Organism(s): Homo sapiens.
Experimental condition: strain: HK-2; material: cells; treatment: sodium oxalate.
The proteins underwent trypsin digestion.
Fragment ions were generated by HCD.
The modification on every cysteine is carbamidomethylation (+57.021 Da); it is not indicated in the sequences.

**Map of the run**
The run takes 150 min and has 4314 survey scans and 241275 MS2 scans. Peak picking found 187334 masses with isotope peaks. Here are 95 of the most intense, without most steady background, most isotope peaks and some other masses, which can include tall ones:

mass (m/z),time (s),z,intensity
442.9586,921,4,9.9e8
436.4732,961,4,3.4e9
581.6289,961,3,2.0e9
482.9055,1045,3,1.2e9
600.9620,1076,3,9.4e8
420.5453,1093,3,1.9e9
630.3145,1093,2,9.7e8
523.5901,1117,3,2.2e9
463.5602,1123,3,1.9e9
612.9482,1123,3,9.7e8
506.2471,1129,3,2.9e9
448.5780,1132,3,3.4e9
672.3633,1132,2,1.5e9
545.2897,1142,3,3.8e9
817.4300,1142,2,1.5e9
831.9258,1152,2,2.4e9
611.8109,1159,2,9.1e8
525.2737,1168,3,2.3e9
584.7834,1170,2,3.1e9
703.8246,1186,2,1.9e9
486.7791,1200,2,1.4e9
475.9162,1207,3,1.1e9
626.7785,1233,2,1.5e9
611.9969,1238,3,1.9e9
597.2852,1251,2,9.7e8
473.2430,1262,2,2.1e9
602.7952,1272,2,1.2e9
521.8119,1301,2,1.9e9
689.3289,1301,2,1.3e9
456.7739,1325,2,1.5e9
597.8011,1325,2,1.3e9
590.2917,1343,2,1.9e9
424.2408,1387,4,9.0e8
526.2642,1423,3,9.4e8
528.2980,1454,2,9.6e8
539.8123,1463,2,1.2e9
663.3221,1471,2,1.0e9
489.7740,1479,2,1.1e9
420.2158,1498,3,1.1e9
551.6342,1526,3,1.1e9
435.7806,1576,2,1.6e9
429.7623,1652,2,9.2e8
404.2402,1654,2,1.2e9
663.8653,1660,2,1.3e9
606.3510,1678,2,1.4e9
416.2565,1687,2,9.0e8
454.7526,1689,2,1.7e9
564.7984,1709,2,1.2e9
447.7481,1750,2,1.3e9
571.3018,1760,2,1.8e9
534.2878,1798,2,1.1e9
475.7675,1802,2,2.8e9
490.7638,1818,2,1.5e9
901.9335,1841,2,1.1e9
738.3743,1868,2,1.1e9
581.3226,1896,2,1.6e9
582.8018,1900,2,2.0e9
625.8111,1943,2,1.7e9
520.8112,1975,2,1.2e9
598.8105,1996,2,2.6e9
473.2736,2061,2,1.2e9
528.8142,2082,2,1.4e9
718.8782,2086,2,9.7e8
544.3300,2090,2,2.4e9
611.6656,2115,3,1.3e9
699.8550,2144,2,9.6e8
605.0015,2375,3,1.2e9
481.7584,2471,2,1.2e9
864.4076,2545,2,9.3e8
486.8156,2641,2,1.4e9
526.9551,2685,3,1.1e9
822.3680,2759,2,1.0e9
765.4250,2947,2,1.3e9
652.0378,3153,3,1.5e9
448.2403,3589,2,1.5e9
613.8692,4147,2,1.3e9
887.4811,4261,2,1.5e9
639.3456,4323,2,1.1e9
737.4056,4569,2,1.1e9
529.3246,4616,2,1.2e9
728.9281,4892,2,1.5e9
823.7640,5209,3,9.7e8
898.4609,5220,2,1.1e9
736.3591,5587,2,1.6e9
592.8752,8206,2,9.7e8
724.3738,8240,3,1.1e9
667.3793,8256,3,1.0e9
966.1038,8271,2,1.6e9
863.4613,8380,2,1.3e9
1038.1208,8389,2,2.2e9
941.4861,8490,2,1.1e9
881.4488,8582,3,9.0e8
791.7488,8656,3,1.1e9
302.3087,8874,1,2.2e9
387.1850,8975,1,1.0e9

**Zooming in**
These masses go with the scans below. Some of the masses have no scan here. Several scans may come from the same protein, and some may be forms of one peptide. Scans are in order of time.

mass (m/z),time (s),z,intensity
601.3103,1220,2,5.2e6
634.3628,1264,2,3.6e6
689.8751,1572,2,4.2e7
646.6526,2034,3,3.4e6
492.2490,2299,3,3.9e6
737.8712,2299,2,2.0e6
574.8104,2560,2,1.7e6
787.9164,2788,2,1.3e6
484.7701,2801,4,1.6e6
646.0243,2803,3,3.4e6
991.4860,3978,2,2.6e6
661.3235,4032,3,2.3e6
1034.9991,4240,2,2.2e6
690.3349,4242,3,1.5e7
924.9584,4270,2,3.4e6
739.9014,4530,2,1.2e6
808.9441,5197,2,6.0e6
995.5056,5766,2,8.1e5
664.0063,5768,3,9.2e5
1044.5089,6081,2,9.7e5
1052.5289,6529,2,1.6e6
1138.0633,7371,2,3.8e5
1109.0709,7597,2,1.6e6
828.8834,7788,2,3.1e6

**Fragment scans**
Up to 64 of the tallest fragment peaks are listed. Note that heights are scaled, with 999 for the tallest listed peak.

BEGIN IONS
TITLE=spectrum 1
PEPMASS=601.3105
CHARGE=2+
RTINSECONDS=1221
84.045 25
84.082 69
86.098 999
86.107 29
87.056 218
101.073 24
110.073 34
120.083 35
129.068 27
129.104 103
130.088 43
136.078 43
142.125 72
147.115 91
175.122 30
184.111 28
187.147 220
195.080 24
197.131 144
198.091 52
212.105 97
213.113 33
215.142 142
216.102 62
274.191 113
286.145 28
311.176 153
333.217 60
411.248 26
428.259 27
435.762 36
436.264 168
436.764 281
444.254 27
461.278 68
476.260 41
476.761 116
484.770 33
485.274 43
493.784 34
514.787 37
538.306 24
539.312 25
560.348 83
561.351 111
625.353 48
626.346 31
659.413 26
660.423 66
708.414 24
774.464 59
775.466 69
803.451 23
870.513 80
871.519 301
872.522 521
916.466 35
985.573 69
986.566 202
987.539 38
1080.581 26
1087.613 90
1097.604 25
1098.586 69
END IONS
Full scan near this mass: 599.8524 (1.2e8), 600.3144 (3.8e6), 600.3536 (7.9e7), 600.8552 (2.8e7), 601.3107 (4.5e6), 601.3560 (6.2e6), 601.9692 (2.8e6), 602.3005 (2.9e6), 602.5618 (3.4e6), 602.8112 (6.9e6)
Candidate sequences: no peptide assigned

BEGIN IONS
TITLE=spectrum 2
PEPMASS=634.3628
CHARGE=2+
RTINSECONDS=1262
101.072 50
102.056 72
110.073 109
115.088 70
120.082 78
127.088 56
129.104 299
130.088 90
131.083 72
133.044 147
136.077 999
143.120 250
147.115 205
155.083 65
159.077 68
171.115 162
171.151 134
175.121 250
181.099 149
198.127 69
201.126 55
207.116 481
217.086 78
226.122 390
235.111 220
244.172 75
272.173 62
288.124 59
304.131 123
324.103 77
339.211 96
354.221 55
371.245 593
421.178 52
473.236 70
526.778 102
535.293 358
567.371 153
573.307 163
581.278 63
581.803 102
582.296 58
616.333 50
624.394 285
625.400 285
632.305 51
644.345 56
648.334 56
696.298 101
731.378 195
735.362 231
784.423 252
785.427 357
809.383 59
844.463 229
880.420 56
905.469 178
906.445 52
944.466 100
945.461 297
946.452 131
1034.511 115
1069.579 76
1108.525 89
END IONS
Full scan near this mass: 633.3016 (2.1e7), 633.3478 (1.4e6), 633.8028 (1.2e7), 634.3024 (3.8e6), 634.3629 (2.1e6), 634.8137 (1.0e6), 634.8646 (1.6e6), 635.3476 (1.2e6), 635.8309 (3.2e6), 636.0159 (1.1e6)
Candidate sequences: {"VVPQISAPQSNK": "near certain"}
Protein: Nuclear pore complex protein Nup93 (NUP93, Q8N1F7)
Marked peaks: 101.072 -> imm. Q | 129.104 -> y1-H2O | 130.088 -> y1-NH3 | 147.115 -> y1 | 171.151 -> a2 | 526.778 -> y10-NH3++ | 535.293 -> y10++ | 573.307 -> y5 | 644.345 -> y6 | 731.378 -> y7 | 844.463 -> y8 | 1069.579 -> y10

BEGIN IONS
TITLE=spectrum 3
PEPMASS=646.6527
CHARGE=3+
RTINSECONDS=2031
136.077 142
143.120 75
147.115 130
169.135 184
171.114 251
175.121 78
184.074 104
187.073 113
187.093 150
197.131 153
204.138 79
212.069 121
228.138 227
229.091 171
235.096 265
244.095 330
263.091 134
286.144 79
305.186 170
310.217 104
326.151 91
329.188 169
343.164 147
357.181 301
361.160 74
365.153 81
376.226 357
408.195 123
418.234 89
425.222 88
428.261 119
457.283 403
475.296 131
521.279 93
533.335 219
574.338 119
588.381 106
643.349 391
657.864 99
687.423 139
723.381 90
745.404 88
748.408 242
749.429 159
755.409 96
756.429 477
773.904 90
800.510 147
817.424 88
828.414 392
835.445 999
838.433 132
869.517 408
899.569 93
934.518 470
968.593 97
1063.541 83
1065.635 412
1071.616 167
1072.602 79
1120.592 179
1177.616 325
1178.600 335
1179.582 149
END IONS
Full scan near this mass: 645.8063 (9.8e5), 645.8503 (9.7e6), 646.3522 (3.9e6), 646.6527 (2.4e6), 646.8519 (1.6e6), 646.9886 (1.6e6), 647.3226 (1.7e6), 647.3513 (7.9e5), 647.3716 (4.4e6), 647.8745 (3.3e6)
Candidate sequences: {"MMETMDQGDVIIRPSSK": "very likely"}
Protein: Transcription elongation factor SPT6 (SUPT6H, Q7KZ85)
Marked peaks: 147.115 -> y1 | 235.096 -> a2 | 263.091 -> b2 | 418.234 -> y4 | 574.338 -> y5 | 657.864 -> y12++ | 687.423 -> y6 | 723.381 -> y13++ | 773.904 -> y14++ | 800.510 -> y7 | 838.433 -> y15++ | 899.569 -> y8 | 1071.616 -> y10
Another precursor seems to contribute: LGGEVSCLVAGTK, charge 2, m/z 645.85; its peaks: 171.114 -> b2 | 228.138 -> b3 | 305.186 -> y3 | 357.181 -> b4 | 376.226 -> y4 | 475.296 -> y5 | 588.381 -> y6 | 748.408 -> y7 | 835.445 -> y8 | 934.518 -> y9

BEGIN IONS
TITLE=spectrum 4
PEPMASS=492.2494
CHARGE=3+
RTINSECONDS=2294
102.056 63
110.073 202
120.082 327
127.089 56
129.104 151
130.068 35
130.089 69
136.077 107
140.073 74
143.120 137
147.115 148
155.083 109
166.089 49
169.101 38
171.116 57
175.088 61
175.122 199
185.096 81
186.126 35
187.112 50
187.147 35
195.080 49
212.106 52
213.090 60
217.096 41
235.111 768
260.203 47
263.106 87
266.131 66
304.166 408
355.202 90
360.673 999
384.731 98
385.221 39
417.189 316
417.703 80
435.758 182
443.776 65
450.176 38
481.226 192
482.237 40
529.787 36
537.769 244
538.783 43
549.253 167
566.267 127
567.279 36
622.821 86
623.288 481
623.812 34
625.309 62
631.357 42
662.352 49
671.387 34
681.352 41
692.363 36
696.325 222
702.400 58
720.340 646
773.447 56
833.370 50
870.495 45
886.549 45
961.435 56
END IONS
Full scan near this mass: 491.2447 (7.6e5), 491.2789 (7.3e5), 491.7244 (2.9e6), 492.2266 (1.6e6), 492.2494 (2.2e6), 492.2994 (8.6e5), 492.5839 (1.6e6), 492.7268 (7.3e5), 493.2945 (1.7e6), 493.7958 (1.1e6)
Candidate sequences: {"ETGLLGAHFVCDR": "near certain"}
Protein: Cytochrome b-c1 complex subunit 1, mitochondrial (UQCRC1, P31930)
Marked peaks: 102.056 -> a1 | 110.073 -> imm. H | 120.082 -> imm. F | 175.122 -> y1 | 213.090 -> b2-H2O | 417.189 -> y6++ | 450.176 -> y3 | 481.226 -> y8++ | 537.769 -> y9++ | 549.253 -> y4 | 622.821 -> y11++ | 696.325 -> y5 | 833.370 -> y6 | 961.435 -> y8

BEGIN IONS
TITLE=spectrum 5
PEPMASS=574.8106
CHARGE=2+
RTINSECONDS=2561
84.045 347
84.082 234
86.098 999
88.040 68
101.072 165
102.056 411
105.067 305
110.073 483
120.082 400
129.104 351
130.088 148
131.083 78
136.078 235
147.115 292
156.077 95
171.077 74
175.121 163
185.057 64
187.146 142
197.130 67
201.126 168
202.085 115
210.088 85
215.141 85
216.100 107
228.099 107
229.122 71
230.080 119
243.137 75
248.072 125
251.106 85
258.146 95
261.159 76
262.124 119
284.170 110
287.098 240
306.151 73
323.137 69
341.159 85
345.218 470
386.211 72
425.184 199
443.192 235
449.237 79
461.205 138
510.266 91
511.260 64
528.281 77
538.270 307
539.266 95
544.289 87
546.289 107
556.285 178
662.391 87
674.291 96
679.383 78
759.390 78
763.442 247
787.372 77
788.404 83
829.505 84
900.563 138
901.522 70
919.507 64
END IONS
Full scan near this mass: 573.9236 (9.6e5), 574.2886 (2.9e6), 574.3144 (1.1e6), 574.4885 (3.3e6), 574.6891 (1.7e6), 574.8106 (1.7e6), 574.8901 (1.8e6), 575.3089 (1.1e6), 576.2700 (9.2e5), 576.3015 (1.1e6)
Candidate sequences: {"DNGVTGFIPTK": "near certain"}
Protein: Transcription elongation factor SPT6 (SUPT6H, Q7KZ85)
Marked peaks: 84.082 -> imm. K-NH3 | 86.098 -> imm. L/I | 88.040 -> a1 | 120.082 -> imm. F | 129.104 -> y1-H2O | 130.088 -> y1-NH3 | 147.115 -> y1 | 202.085 -> a2 | 230.080 -> b2 | 258.146 -> internal GVT | 287.098 -> b3 | 345.218 -> y3 | 662.391 -> y6 | 674.291 -> b7-NH3 | 763.442 -> y7 | 787.372 -> b8-NH3 | 901.522 -> y9-H2O

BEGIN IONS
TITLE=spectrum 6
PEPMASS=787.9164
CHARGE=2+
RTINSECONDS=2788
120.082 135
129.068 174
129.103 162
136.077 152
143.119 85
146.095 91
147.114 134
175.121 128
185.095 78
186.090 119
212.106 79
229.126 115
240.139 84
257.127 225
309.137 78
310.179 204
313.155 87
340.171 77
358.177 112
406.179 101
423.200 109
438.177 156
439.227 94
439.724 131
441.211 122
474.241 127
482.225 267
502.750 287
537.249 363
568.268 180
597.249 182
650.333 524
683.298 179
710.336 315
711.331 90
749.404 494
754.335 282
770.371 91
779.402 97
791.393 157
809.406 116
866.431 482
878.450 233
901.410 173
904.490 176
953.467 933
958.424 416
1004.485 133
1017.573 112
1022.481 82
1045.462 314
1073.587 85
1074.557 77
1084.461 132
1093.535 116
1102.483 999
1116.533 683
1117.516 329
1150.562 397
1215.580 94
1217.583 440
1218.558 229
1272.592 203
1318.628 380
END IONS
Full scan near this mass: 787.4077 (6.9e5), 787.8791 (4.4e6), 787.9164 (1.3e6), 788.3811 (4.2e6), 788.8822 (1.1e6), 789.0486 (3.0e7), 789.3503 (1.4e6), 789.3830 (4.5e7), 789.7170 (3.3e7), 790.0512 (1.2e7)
Candidate sequences: {"EKDNALLSAIEESR": "toss-up"}
Protein: Nuclear pore complex protein Nup93 (NUP93, Q8N1F7), if the peptide is right
Marked peaks: 175.121 -> y1 | 650.333 -> y12-H2O++ | 779.402 -> parent-NH3++ | 791.393 -> y7 | 904.490 -> y8 | 1017.573 -> y9

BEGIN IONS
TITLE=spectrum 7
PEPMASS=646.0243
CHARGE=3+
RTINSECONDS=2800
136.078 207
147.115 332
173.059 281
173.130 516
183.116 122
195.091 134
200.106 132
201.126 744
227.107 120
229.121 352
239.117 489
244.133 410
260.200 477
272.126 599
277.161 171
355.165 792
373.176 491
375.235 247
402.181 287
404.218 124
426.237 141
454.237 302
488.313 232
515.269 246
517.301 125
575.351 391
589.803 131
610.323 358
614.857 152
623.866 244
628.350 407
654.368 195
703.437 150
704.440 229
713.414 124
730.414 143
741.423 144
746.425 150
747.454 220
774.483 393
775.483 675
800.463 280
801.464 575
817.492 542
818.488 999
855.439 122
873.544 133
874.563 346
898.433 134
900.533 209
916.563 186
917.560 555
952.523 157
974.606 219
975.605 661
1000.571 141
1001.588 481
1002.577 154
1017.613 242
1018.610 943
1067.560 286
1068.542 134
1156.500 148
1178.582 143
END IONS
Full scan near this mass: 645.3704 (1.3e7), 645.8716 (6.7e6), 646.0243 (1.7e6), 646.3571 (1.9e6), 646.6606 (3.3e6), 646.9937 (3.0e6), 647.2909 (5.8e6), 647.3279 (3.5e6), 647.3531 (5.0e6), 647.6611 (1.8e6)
Candidate sequences: {"THYILIQDGGALHIGAEK": "near certain"}
Protein: Cell surface hyaluronidase CEMIP2 (CEMIP2, Q9UHN6)
Marked peaks: 136.078 -> imm. Y | 147.115 -> y1 | 239.117 -> b2 | 402.181 -> b3 | 404.218 -> y4 | 515.269 -> b4 | 517.301 -> y5 | 589.803 -> y12-NH3++ | 628.350 -> b5 | 654.368 -> y6 | 741.423 -> b6 | 952.523 -> y10 | 1067.560 -> y11 | 1178.582 -> y12-NH3

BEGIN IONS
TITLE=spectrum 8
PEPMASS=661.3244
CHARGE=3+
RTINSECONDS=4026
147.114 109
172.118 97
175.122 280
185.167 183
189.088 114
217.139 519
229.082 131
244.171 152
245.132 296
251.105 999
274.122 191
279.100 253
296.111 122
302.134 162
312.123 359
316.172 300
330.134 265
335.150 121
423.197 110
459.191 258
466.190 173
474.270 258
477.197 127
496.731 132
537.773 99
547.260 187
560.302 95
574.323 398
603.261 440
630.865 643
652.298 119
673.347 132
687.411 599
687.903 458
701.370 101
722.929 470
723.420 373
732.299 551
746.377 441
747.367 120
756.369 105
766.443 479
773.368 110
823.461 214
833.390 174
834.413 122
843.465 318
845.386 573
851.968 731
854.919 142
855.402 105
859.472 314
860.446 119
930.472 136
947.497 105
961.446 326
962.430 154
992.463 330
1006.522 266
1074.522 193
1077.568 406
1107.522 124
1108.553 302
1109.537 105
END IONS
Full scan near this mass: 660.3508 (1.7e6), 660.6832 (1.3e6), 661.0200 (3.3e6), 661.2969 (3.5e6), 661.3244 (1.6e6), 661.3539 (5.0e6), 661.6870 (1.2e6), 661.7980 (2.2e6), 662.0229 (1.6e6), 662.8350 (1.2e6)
Relative to scan 4, the neutral mass is about 507.22 Da heavier. Recurring here: scan 4's y1, y8 and y9++.
Candidate sequences: {"ICYAETGLLGAHFVCDR": "likely"}
Protein: Cytochrome b-c1 complex subunit 1, mitochondrial (UQCRC1, P31930), if the peptide is right
Marked peaks: 175.122 -> y1 | 274.122 -> b2 | 537.773 -> y9++ | 673.347 -> y12++ | 773.368 -> y14++ | 833.390 -> y6 | 854.919 -> y15++ | 961.446 -> y8 | 1074.522 -> y9

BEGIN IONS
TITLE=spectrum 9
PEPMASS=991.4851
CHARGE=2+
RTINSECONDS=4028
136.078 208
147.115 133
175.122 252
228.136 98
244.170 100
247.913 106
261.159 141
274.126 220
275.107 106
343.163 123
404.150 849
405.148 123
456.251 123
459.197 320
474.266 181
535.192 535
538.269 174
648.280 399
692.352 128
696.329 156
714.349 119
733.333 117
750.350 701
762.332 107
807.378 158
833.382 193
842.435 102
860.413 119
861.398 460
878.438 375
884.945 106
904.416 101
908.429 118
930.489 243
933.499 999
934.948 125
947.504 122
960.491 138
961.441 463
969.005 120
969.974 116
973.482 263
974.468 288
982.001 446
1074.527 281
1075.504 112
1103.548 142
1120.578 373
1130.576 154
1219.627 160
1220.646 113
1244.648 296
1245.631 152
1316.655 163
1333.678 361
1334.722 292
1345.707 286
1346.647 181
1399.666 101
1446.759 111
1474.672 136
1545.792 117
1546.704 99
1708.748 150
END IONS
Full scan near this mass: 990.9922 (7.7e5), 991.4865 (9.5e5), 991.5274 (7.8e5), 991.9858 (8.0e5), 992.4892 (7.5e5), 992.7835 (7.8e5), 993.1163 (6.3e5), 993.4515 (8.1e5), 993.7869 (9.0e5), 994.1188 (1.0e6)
Compared with scan 4, this peptide measures about 507.23 Da heavier. The peaks in common include that scan's y1, y6 and y8.
Candidate sequences: {"ICYAETGLLGAHFVCDR": "very likely"}
Protein: Cytochrome b-c1 complex subunit 1, mitochondrial (UQCRC1, P31930)
Marked peaks: 136.078 -> imm. Y | 175.122 -> y1 | 274.126 -> b2 | 833.382 -> y6 | 904.416 -> y7 | 908.429 -> b8 | 961.441 -> y8 | 1074.527 -> y9

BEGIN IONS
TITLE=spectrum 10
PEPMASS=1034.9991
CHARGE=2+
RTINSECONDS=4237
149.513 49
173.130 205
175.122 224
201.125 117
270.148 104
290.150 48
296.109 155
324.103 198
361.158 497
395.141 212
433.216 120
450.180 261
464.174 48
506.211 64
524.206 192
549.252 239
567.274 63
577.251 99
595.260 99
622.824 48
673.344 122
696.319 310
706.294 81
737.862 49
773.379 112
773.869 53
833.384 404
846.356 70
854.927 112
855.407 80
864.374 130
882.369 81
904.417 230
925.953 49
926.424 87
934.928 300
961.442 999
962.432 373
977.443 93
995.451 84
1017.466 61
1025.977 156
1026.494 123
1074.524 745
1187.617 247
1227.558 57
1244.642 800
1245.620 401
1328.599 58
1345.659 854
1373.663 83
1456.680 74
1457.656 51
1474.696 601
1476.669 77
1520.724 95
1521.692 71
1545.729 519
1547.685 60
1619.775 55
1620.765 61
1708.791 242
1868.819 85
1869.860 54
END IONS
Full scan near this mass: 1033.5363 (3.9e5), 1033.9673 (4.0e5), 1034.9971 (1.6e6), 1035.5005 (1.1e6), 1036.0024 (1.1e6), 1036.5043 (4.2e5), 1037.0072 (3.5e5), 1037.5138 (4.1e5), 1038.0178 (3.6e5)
Relative to scan 9, this peptide measures about 87.03 Da heavier. Shared peaks include that scan's y1, y6, y7, y8 and y9. Shifted by that mass: scan 9's b2 to 361.158 (b3 here), b8 to 995.451 (b9 here).
Candidate sequences: {"SICYAETGLLGAHFVCDR": "near certain"}
Protein: Cytochrome b-c1 complex subunit 1, mitochondrial (UQCRC1, P31930)
Marked peaks: 173.130 -> a2 | 175.122 -> y1 | 201.125 -> b2 | 290.150 -> y2 | 296.109 -> internal CY-CO | 324.103 -> internal CY | 361.158 -> b3 | 395.141 -> internal CYA | 450.180 -> y3 | 506.211 -> b4-H2O | 549.252 -> y4 | 577.251 -> b5-H2O | 595.260 -> b5 | 622.824 -> y11++ | 673.344 -> y12++ | 696.319 -> y5 | 706.294 -> b6-H2O | 737.862 -> y13++ | 773.379 -> y14++ | 833.384 -> y6 | 854.927 -> y15++ | 864.374 -> b8-H2O | 882.369 -> b8 | 904.417 -> y7 | 926.424 -> y16-NH3++ | 934.928 -> y16++ | 961.442 -> y8 | 977.443 -> b9-H2O | 995.451 -> b9 | 1025.977 -> parent-H2O++ | 1026.494 -> parent-NH3++ | 1074.524 -> y9 | 1187.617 -> y10 | 1244.642 -> y11 | 1345.659 -> y12 | 1373.663 -> b13 | 1456.680 -> y13-H2O | 1457.656 -> y13-NH3 | 1474.696 -> y13 | 1520.724 -> b14 | 1545.729 -> y14 | 1619.775 -> b15 | 1620.765 -> b15 iso1 | 1708.791 -> y15 | 1868.819 -> y16

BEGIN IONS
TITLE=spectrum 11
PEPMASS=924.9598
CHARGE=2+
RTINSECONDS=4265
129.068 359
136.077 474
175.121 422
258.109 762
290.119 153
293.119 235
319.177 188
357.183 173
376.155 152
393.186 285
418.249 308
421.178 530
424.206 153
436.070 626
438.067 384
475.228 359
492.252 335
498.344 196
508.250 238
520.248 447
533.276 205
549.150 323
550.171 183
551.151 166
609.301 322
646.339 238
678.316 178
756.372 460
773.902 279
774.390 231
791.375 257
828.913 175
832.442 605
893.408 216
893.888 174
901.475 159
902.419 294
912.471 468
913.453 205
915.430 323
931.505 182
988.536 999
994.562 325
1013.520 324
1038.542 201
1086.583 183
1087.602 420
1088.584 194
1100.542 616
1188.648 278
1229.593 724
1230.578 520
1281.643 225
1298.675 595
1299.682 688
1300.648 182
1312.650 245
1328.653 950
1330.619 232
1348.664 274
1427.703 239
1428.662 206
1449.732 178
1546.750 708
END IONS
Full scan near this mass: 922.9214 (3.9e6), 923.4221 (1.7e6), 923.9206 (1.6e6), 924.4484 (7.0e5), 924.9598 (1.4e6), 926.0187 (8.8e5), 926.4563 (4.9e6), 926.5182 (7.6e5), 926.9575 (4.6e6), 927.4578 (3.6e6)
Candidate sequences: {"SSQPTCTVGVWIDVGSR": "near certain"}
Protein: Cytochrome b-c1 complex subunit 1, mitochondrial (UQCRC1, P31930)
Marked peaks: 175.121 -> y1 | 319.177 -> y3 | 418.249 -> y4 | 533.276 -> y5 | 773.902 -> y14++ | 828.913 -> y15-H2O++ | 832.442 -> y7 | 931.505 -> y8 | 988.536 -> y9 | 1087.602 -> y10 | 1188.648 -> y11 | 1348.664 -> y12 | 1449.732 -> y13 | 1546.750 -> y14

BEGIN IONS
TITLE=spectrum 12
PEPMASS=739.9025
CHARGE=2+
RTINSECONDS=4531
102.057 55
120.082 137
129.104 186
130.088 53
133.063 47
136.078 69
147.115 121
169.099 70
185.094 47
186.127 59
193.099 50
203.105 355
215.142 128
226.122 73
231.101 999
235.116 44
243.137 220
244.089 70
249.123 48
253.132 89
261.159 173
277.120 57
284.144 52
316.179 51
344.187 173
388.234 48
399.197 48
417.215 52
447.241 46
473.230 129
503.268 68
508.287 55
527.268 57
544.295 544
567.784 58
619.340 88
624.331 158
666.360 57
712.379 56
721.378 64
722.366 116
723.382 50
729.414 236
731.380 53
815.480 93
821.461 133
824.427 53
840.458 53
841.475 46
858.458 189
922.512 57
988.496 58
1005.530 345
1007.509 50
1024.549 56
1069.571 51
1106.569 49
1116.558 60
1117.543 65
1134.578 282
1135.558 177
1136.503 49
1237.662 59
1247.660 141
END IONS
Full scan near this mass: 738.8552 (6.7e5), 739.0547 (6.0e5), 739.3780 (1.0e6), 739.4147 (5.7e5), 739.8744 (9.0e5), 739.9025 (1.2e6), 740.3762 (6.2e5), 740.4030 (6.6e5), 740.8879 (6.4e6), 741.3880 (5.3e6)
Candidate sequences: {"FPQYQPVVMLEK": "long shot", "TKEVYELLDSPGK": "long shot"}
The fragments do not clearly separate these candidates.
Protein: Cell surface hyaluronidase CEMIP2 (CEMIP2, Q9UHN6), if the peptide is right
Marked peaks, taking the likeliest candidate: 102.057 -> imm. E | 120.082 -> imm. F | 129.104 -> y1-H2O | 130.088 -> y1-NH3 | 136.078 -> imm. Y | 147.115 -> y1 | 619.340 -> y5 | 666.360 -> y11++ | 731.380 -> parent-NH3++ | 815.480 -> y7

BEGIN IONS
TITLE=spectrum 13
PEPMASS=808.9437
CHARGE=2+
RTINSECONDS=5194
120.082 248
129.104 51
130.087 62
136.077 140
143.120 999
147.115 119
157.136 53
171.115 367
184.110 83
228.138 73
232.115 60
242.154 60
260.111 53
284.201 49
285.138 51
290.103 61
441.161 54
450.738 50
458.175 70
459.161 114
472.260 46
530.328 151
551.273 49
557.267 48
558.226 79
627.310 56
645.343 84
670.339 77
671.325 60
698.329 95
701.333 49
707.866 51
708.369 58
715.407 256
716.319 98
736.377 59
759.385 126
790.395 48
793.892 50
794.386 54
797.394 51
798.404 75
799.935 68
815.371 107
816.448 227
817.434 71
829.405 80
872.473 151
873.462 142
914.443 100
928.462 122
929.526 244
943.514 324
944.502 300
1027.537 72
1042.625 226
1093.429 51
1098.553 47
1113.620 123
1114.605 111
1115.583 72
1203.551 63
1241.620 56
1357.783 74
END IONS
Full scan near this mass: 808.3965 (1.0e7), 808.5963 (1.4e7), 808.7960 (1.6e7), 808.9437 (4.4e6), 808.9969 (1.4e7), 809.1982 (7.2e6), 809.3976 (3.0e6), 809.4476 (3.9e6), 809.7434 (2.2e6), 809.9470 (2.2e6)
Candidate sequences: {"QMTDVLLTPATDALK": "very likely"}
Protein: Nuclear pore complex protein Nup93 (NUP93, Q8N1F7)
Marked peaks: 129.104 -> y1-H2O | 130.087 -> y1-NH3 | 147.115 -> y1 | 232.115 -> a2 | 260.111 -> b2 | 458.175 -> b4-H2O | 459.161 -> b4-NH3 | 558.226 -> b5-NH3 | 670.339 -> b6-H2O | 671.325 -> b6-NH3 | 715.407 -> y7 | 736.377 -> y14-NH3++ | 799.935 -> parent-H2O++ | 816.448 -> y8 | 929.526 -> y9 | 1042.625 -> y10 | 1357.783 -> y13

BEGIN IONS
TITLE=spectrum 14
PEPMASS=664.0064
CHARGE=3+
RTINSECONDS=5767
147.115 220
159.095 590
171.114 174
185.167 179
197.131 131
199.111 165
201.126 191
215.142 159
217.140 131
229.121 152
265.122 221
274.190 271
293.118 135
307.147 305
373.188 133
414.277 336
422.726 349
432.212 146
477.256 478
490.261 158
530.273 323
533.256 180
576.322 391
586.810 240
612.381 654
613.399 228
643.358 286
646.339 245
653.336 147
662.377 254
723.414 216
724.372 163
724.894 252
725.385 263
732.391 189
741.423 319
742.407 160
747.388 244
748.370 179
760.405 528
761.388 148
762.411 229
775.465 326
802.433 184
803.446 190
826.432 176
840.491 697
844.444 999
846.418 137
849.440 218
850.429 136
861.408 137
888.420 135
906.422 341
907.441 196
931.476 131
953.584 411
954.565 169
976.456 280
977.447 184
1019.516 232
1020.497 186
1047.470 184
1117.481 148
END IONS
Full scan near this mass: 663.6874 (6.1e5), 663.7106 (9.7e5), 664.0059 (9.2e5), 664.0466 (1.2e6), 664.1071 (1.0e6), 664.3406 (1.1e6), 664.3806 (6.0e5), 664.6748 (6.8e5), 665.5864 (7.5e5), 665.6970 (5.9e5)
Candidate sequences: {"IPWTYAEDAVPTLTPCR": "very likely"}
Protein: Cytochrome b-c1 complex subunit 1, mitochondrial (UQCRC1, P31930)
Marked peaks: 159.095 -> imm. W | 422.726 -> y7++ | 432.212 -> y3 | 533.256 -> y4 | 646.339 -> y5 | 747.388 -> y6 | 826.432 -> y7-H2O | 844.444 -> y7 | 976.456 -> b8

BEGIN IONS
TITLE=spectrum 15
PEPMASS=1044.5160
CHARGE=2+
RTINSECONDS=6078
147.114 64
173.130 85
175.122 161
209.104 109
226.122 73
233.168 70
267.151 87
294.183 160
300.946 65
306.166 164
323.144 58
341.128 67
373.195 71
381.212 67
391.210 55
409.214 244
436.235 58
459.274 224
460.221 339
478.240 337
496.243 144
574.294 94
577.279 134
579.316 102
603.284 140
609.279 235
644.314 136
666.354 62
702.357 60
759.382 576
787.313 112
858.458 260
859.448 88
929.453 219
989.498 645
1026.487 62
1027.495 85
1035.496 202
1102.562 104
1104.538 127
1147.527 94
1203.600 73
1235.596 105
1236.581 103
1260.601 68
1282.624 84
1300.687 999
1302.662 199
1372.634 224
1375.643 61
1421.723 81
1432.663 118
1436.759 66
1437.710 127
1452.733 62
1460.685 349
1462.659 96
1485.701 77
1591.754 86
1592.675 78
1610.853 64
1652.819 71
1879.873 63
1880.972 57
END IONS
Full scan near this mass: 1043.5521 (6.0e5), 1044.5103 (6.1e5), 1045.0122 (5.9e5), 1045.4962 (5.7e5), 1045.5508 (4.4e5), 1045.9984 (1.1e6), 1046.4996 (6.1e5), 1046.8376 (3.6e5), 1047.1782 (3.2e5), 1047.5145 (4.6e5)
Candidate sequences: {"ETPQFLHMGEIIDGVDMR": "very likely"}
Protein: Cell surface hyaluronidase CEMIP2 (CEMIP2, Q9UHN6)
Marked peaks: 175.122 -> y1 | 306.166 -> y2 | 577.279 -> y5 | 603.284 -> b5 | 609.279 -> y11-H2O++ | 929.453 -> y16++ | 1035.496 -> parent-H2O++ | 1104.538 -> y10 | 1235.596 -> y11 | 1372.634 -> y12 | 1485.701 -> y13

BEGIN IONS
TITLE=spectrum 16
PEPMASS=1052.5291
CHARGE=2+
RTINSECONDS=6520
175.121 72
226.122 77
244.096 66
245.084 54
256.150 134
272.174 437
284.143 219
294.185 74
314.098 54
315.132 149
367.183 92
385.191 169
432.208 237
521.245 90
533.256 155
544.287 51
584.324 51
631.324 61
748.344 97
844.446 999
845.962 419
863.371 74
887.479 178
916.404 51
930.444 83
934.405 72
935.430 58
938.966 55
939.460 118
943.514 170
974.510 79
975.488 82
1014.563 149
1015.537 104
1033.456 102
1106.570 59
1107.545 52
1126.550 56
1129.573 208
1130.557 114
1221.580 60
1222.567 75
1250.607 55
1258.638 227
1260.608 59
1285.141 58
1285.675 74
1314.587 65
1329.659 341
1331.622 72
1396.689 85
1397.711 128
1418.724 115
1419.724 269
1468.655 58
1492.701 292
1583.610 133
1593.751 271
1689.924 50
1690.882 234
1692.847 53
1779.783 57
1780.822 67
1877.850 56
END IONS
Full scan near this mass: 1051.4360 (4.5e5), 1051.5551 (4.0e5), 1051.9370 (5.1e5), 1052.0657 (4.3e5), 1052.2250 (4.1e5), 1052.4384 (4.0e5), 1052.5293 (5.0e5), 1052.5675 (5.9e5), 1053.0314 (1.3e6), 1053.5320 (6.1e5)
Relative to scan 14, this peptide measures about 114.05 Da heavier. The peaks in common include scan 14's y3, y4 and y7.
Candidate sequences: {"GGIPWTYAEDAVPTLTPCR": "near certain"}
Protein: Cytochrome b-c1 complex subunit 1, mitochondrial (UQCRC1, P31930)
Marked peaks: 175.121 -> y1 | 367.183 -> internal PWT-H2O | 385.191 -> internal PWT | 432.208 -> y3 | 533.256 -> y4 | 844.446 -> y7 | 930.444 -> y16-NH3++ | 938.966 -> y16++ | 939.460 -> y16++ iso1 | 943.514 -> y8 | 1014.563 -> y9 | 1129.573 -> y10 | 1258.638 -> y11 | 1260.608 -> b12 | 1329.659 -> y12 | 1492.701 -> y13 | 1593.751 -> y14

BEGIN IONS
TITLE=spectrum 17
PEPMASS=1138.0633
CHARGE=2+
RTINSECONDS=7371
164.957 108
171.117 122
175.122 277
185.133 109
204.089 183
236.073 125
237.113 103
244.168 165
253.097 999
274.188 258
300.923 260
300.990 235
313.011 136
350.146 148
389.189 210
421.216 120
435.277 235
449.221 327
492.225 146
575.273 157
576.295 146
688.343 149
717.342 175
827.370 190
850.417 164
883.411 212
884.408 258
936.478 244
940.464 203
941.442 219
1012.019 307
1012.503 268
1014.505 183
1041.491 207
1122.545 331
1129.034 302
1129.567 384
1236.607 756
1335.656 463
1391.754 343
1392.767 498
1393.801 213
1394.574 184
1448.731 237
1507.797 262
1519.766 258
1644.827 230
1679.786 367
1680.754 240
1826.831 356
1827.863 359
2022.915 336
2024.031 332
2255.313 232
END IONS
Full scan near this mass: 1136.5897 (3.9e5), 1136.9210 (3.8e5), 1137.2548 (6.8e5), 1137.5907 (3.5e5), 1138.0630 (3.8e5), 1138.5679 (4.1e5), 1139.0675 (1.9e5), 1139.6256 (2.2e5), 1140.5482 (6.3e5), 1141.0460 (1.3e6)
Candidate sequences: {"DHPVFCALVNGEGEVTDFLR": "near certain"}
Protein: Transcription elongation factor SPT6 (SUPT6H, Q7KZ85)
Marked peaks: 175.122 -> y1 | 253.097 -> b2 | 350.146 -> b3 | 435.277 -> y3 | 449.221 -> b4 | 492.225 -> internal FCAL | 936.478 -> y8 | 1012.019 -> y18++ | 1122.545 -> y10 | 1129.034 -> parent-H2O++ | 1236.607 -> y11 | 1335.656 -> y12 | 1448.731 -> y13 | 1519.766 -> y14 | 1679.786 -> y15

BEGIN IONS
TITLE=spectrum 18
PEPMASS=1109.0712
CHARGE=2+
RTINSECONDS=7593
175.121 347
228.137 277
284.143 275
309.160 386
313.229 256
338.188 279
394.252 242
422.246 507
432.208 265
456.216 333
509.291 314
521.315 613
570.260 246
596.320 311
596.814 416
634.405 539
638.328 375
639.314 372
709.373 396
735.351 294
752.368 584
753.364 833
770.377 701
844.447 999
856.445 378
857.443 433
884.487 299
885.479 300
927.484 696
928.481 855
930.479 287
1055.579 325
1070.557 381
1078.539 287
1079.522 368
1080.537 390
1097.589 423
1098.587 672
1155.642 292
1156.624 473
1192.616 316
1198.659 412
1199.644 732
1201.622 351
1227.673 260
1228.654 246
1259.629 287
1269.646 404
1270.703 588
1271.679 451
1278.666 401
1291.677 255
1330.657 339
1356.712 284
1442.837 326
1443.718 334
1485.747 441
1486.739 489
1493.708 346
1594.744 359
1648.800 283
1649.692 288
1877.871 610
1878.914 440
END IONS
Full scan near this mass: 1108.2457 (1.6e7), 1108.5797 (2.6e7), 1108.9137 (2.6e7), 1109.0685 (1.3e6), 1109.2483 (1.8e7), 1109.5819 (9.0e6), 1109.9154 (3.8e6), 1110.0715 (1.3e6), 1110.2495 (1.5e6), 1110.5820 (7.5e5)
Candidate sequences: {"KRATDWEATNEAIEEQVAR": "long shot", "LGGIPWTYAEDAVPTLTPCR": "long shot"}
The fragments do not clearly separate these candidates.
Marked peaks, taking the likeliest candidate: 175.121 -> y1 | 735.351 -> b13-NH3++ | 844.447 -> y7 | 1259.629 -> y11 | 1330.657 -> y12 | 1486.739 -> b13

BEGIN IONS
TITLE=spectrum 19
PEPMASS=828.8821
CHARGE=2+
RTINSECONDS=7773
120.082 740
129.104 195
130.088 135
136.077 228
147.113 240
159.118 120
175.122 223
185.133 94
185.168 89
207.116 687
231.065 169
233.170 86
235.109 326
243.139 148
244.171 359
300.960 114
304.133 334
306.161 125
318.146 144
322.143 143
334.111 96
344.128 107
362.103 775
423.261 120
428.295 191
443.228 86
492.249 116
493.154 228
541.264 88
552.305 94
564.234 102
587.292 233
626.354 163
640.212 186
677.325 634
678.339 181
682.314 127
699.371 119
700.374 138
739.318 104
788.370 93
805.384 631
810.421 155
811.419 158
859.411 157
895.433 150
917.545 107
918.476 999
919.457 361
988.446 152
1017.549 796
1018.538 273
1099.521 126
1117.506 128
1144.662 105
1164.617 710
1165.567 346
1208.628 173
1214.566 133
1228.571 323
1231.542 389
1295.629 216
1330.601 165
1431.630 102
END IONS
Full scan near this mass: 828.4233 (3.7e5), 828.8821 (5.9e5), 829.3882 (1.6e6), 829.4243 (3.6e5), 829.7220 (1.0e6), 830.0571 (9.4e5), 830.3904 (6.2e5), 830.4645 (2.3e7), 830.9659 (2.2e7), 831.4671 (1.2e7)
Candidate sequences: {"DDMMFVLQGQWMR": "near certain"}
Protein: Cytochrome b-c1 complex subunit 1, mitochondrial (UQCRC1, P31930)
Marked peaks: 120.082 -> imm. F | 175.122 -> y1 | 231.065 -> b2 | 306.161 -> y2 | 334.111 -> a3 | 362.103 -> b3 | 492.249 -> y3 | 493.154 -> b4 | 640.212 -> b5 | 677.325 -> y5 | 788.370 -> y6-NH3 | 805.384 -> y6 | 918.476 -> y7 | 1017.549 -> y8 | 1164.617 -> y9 | 1295.629 -> y10

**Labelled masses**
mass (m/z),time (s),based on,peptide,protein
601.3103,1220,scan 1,not assigned,-
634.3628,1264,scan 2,VVPQISAPQSNK,NUP93
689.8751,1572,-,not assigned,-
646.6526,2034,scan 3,MMETMDQGDVIIRPSSK,SUPT6H
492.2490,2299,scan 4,ETGLLGAHFVCDR,UQCRC1
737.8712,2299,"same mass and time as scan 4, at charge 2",ETGLLGAHFVCDR,UQCRC1
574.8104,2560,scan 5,DNGVTGFIPTK,SUPT6H
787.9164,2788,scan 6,EKDNALLSAIEESR (only a guess),"NUP93, if the peptide is right"
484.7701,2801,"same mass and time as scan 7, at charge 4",THYILIQDGGALHIGAEK,CEMIP2
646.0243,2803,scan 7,THYILIQDGGALHIGAEK,CEMIP2
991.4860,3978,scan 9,ICYAETGLLGAHFVCDR,UQCRC1
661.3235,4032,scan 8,ICYAETGLLGAHFVCDR (uncertain),"UQCRC1, if the peptide is right"
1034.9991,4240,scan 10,SICYAETGLLGAHFVCDR,UQCRC1
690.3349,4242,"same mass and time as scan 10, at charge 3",SICYAETGLLGAHFVCDR,UQCRC1
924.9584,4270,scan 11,SSQPTCTVGVWIDVGSR,UQCRC1
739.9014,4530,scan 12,FPQYQPVVMLEK (only a guess),"CEMIP2, if the peptide is right"
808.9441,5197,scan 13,QMTDVLLTPATDALK,NUP93
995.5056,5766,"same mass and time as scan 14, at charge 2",IPWTYAEDAVPTLTPCR,UQCRC1
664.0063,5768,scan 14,IPWTYAEDAVPTLTPCR,UQCRC1
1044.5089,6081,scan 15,ETPQFLHMGEIIDGVDMR,CEMIP2
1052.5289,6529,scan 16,GGIPWTYAEDAVPTLTPCR,UQCRC1
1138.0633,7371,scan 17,DHPVFCALVNGEGEVTDFLR,SUPT6H
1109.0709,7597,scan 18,KRATDWEATNEAIEEQVAR (only a guess),-
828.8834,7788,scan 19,DDMMFVLQGQWMR,UQCRC1

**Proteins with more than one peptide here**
- Scans 2 and 13: 2 peptides of Nuclear pore complex protein Nup93 (NUP93, Q8N1F7). These scans cover residues 229-243 and 649-660 of its 819 residues. Scan 6 may belong here too.
- Scans 3, 5 and 17: 3 peptides of Transcription elongation factor SPT6 (SUPT6H, Q7KZ85). These scans cover residues 791-810, 1233-1243 and 1346-1362 of its 1726 residues.
- Scans 4, 9, 10, 11, 14, 16 and 19: 7 peptides of Cytochrome b-c1 complex subunit 1, mitochondrial (UQCRC1, P31930). These scans cover residues 64-80, 251-269, 345-362 and 366-378 of its 480 residues. Scan 8 may belong here too.
- Scans 7 and 15: 2 peptides of Cell surface hyaluronidase CEMIP2 (CEMIP2, Q9UHN6). These scans cover residues 176-193 and 465-482 of its 1383 residues. Scan 12 may belong here too.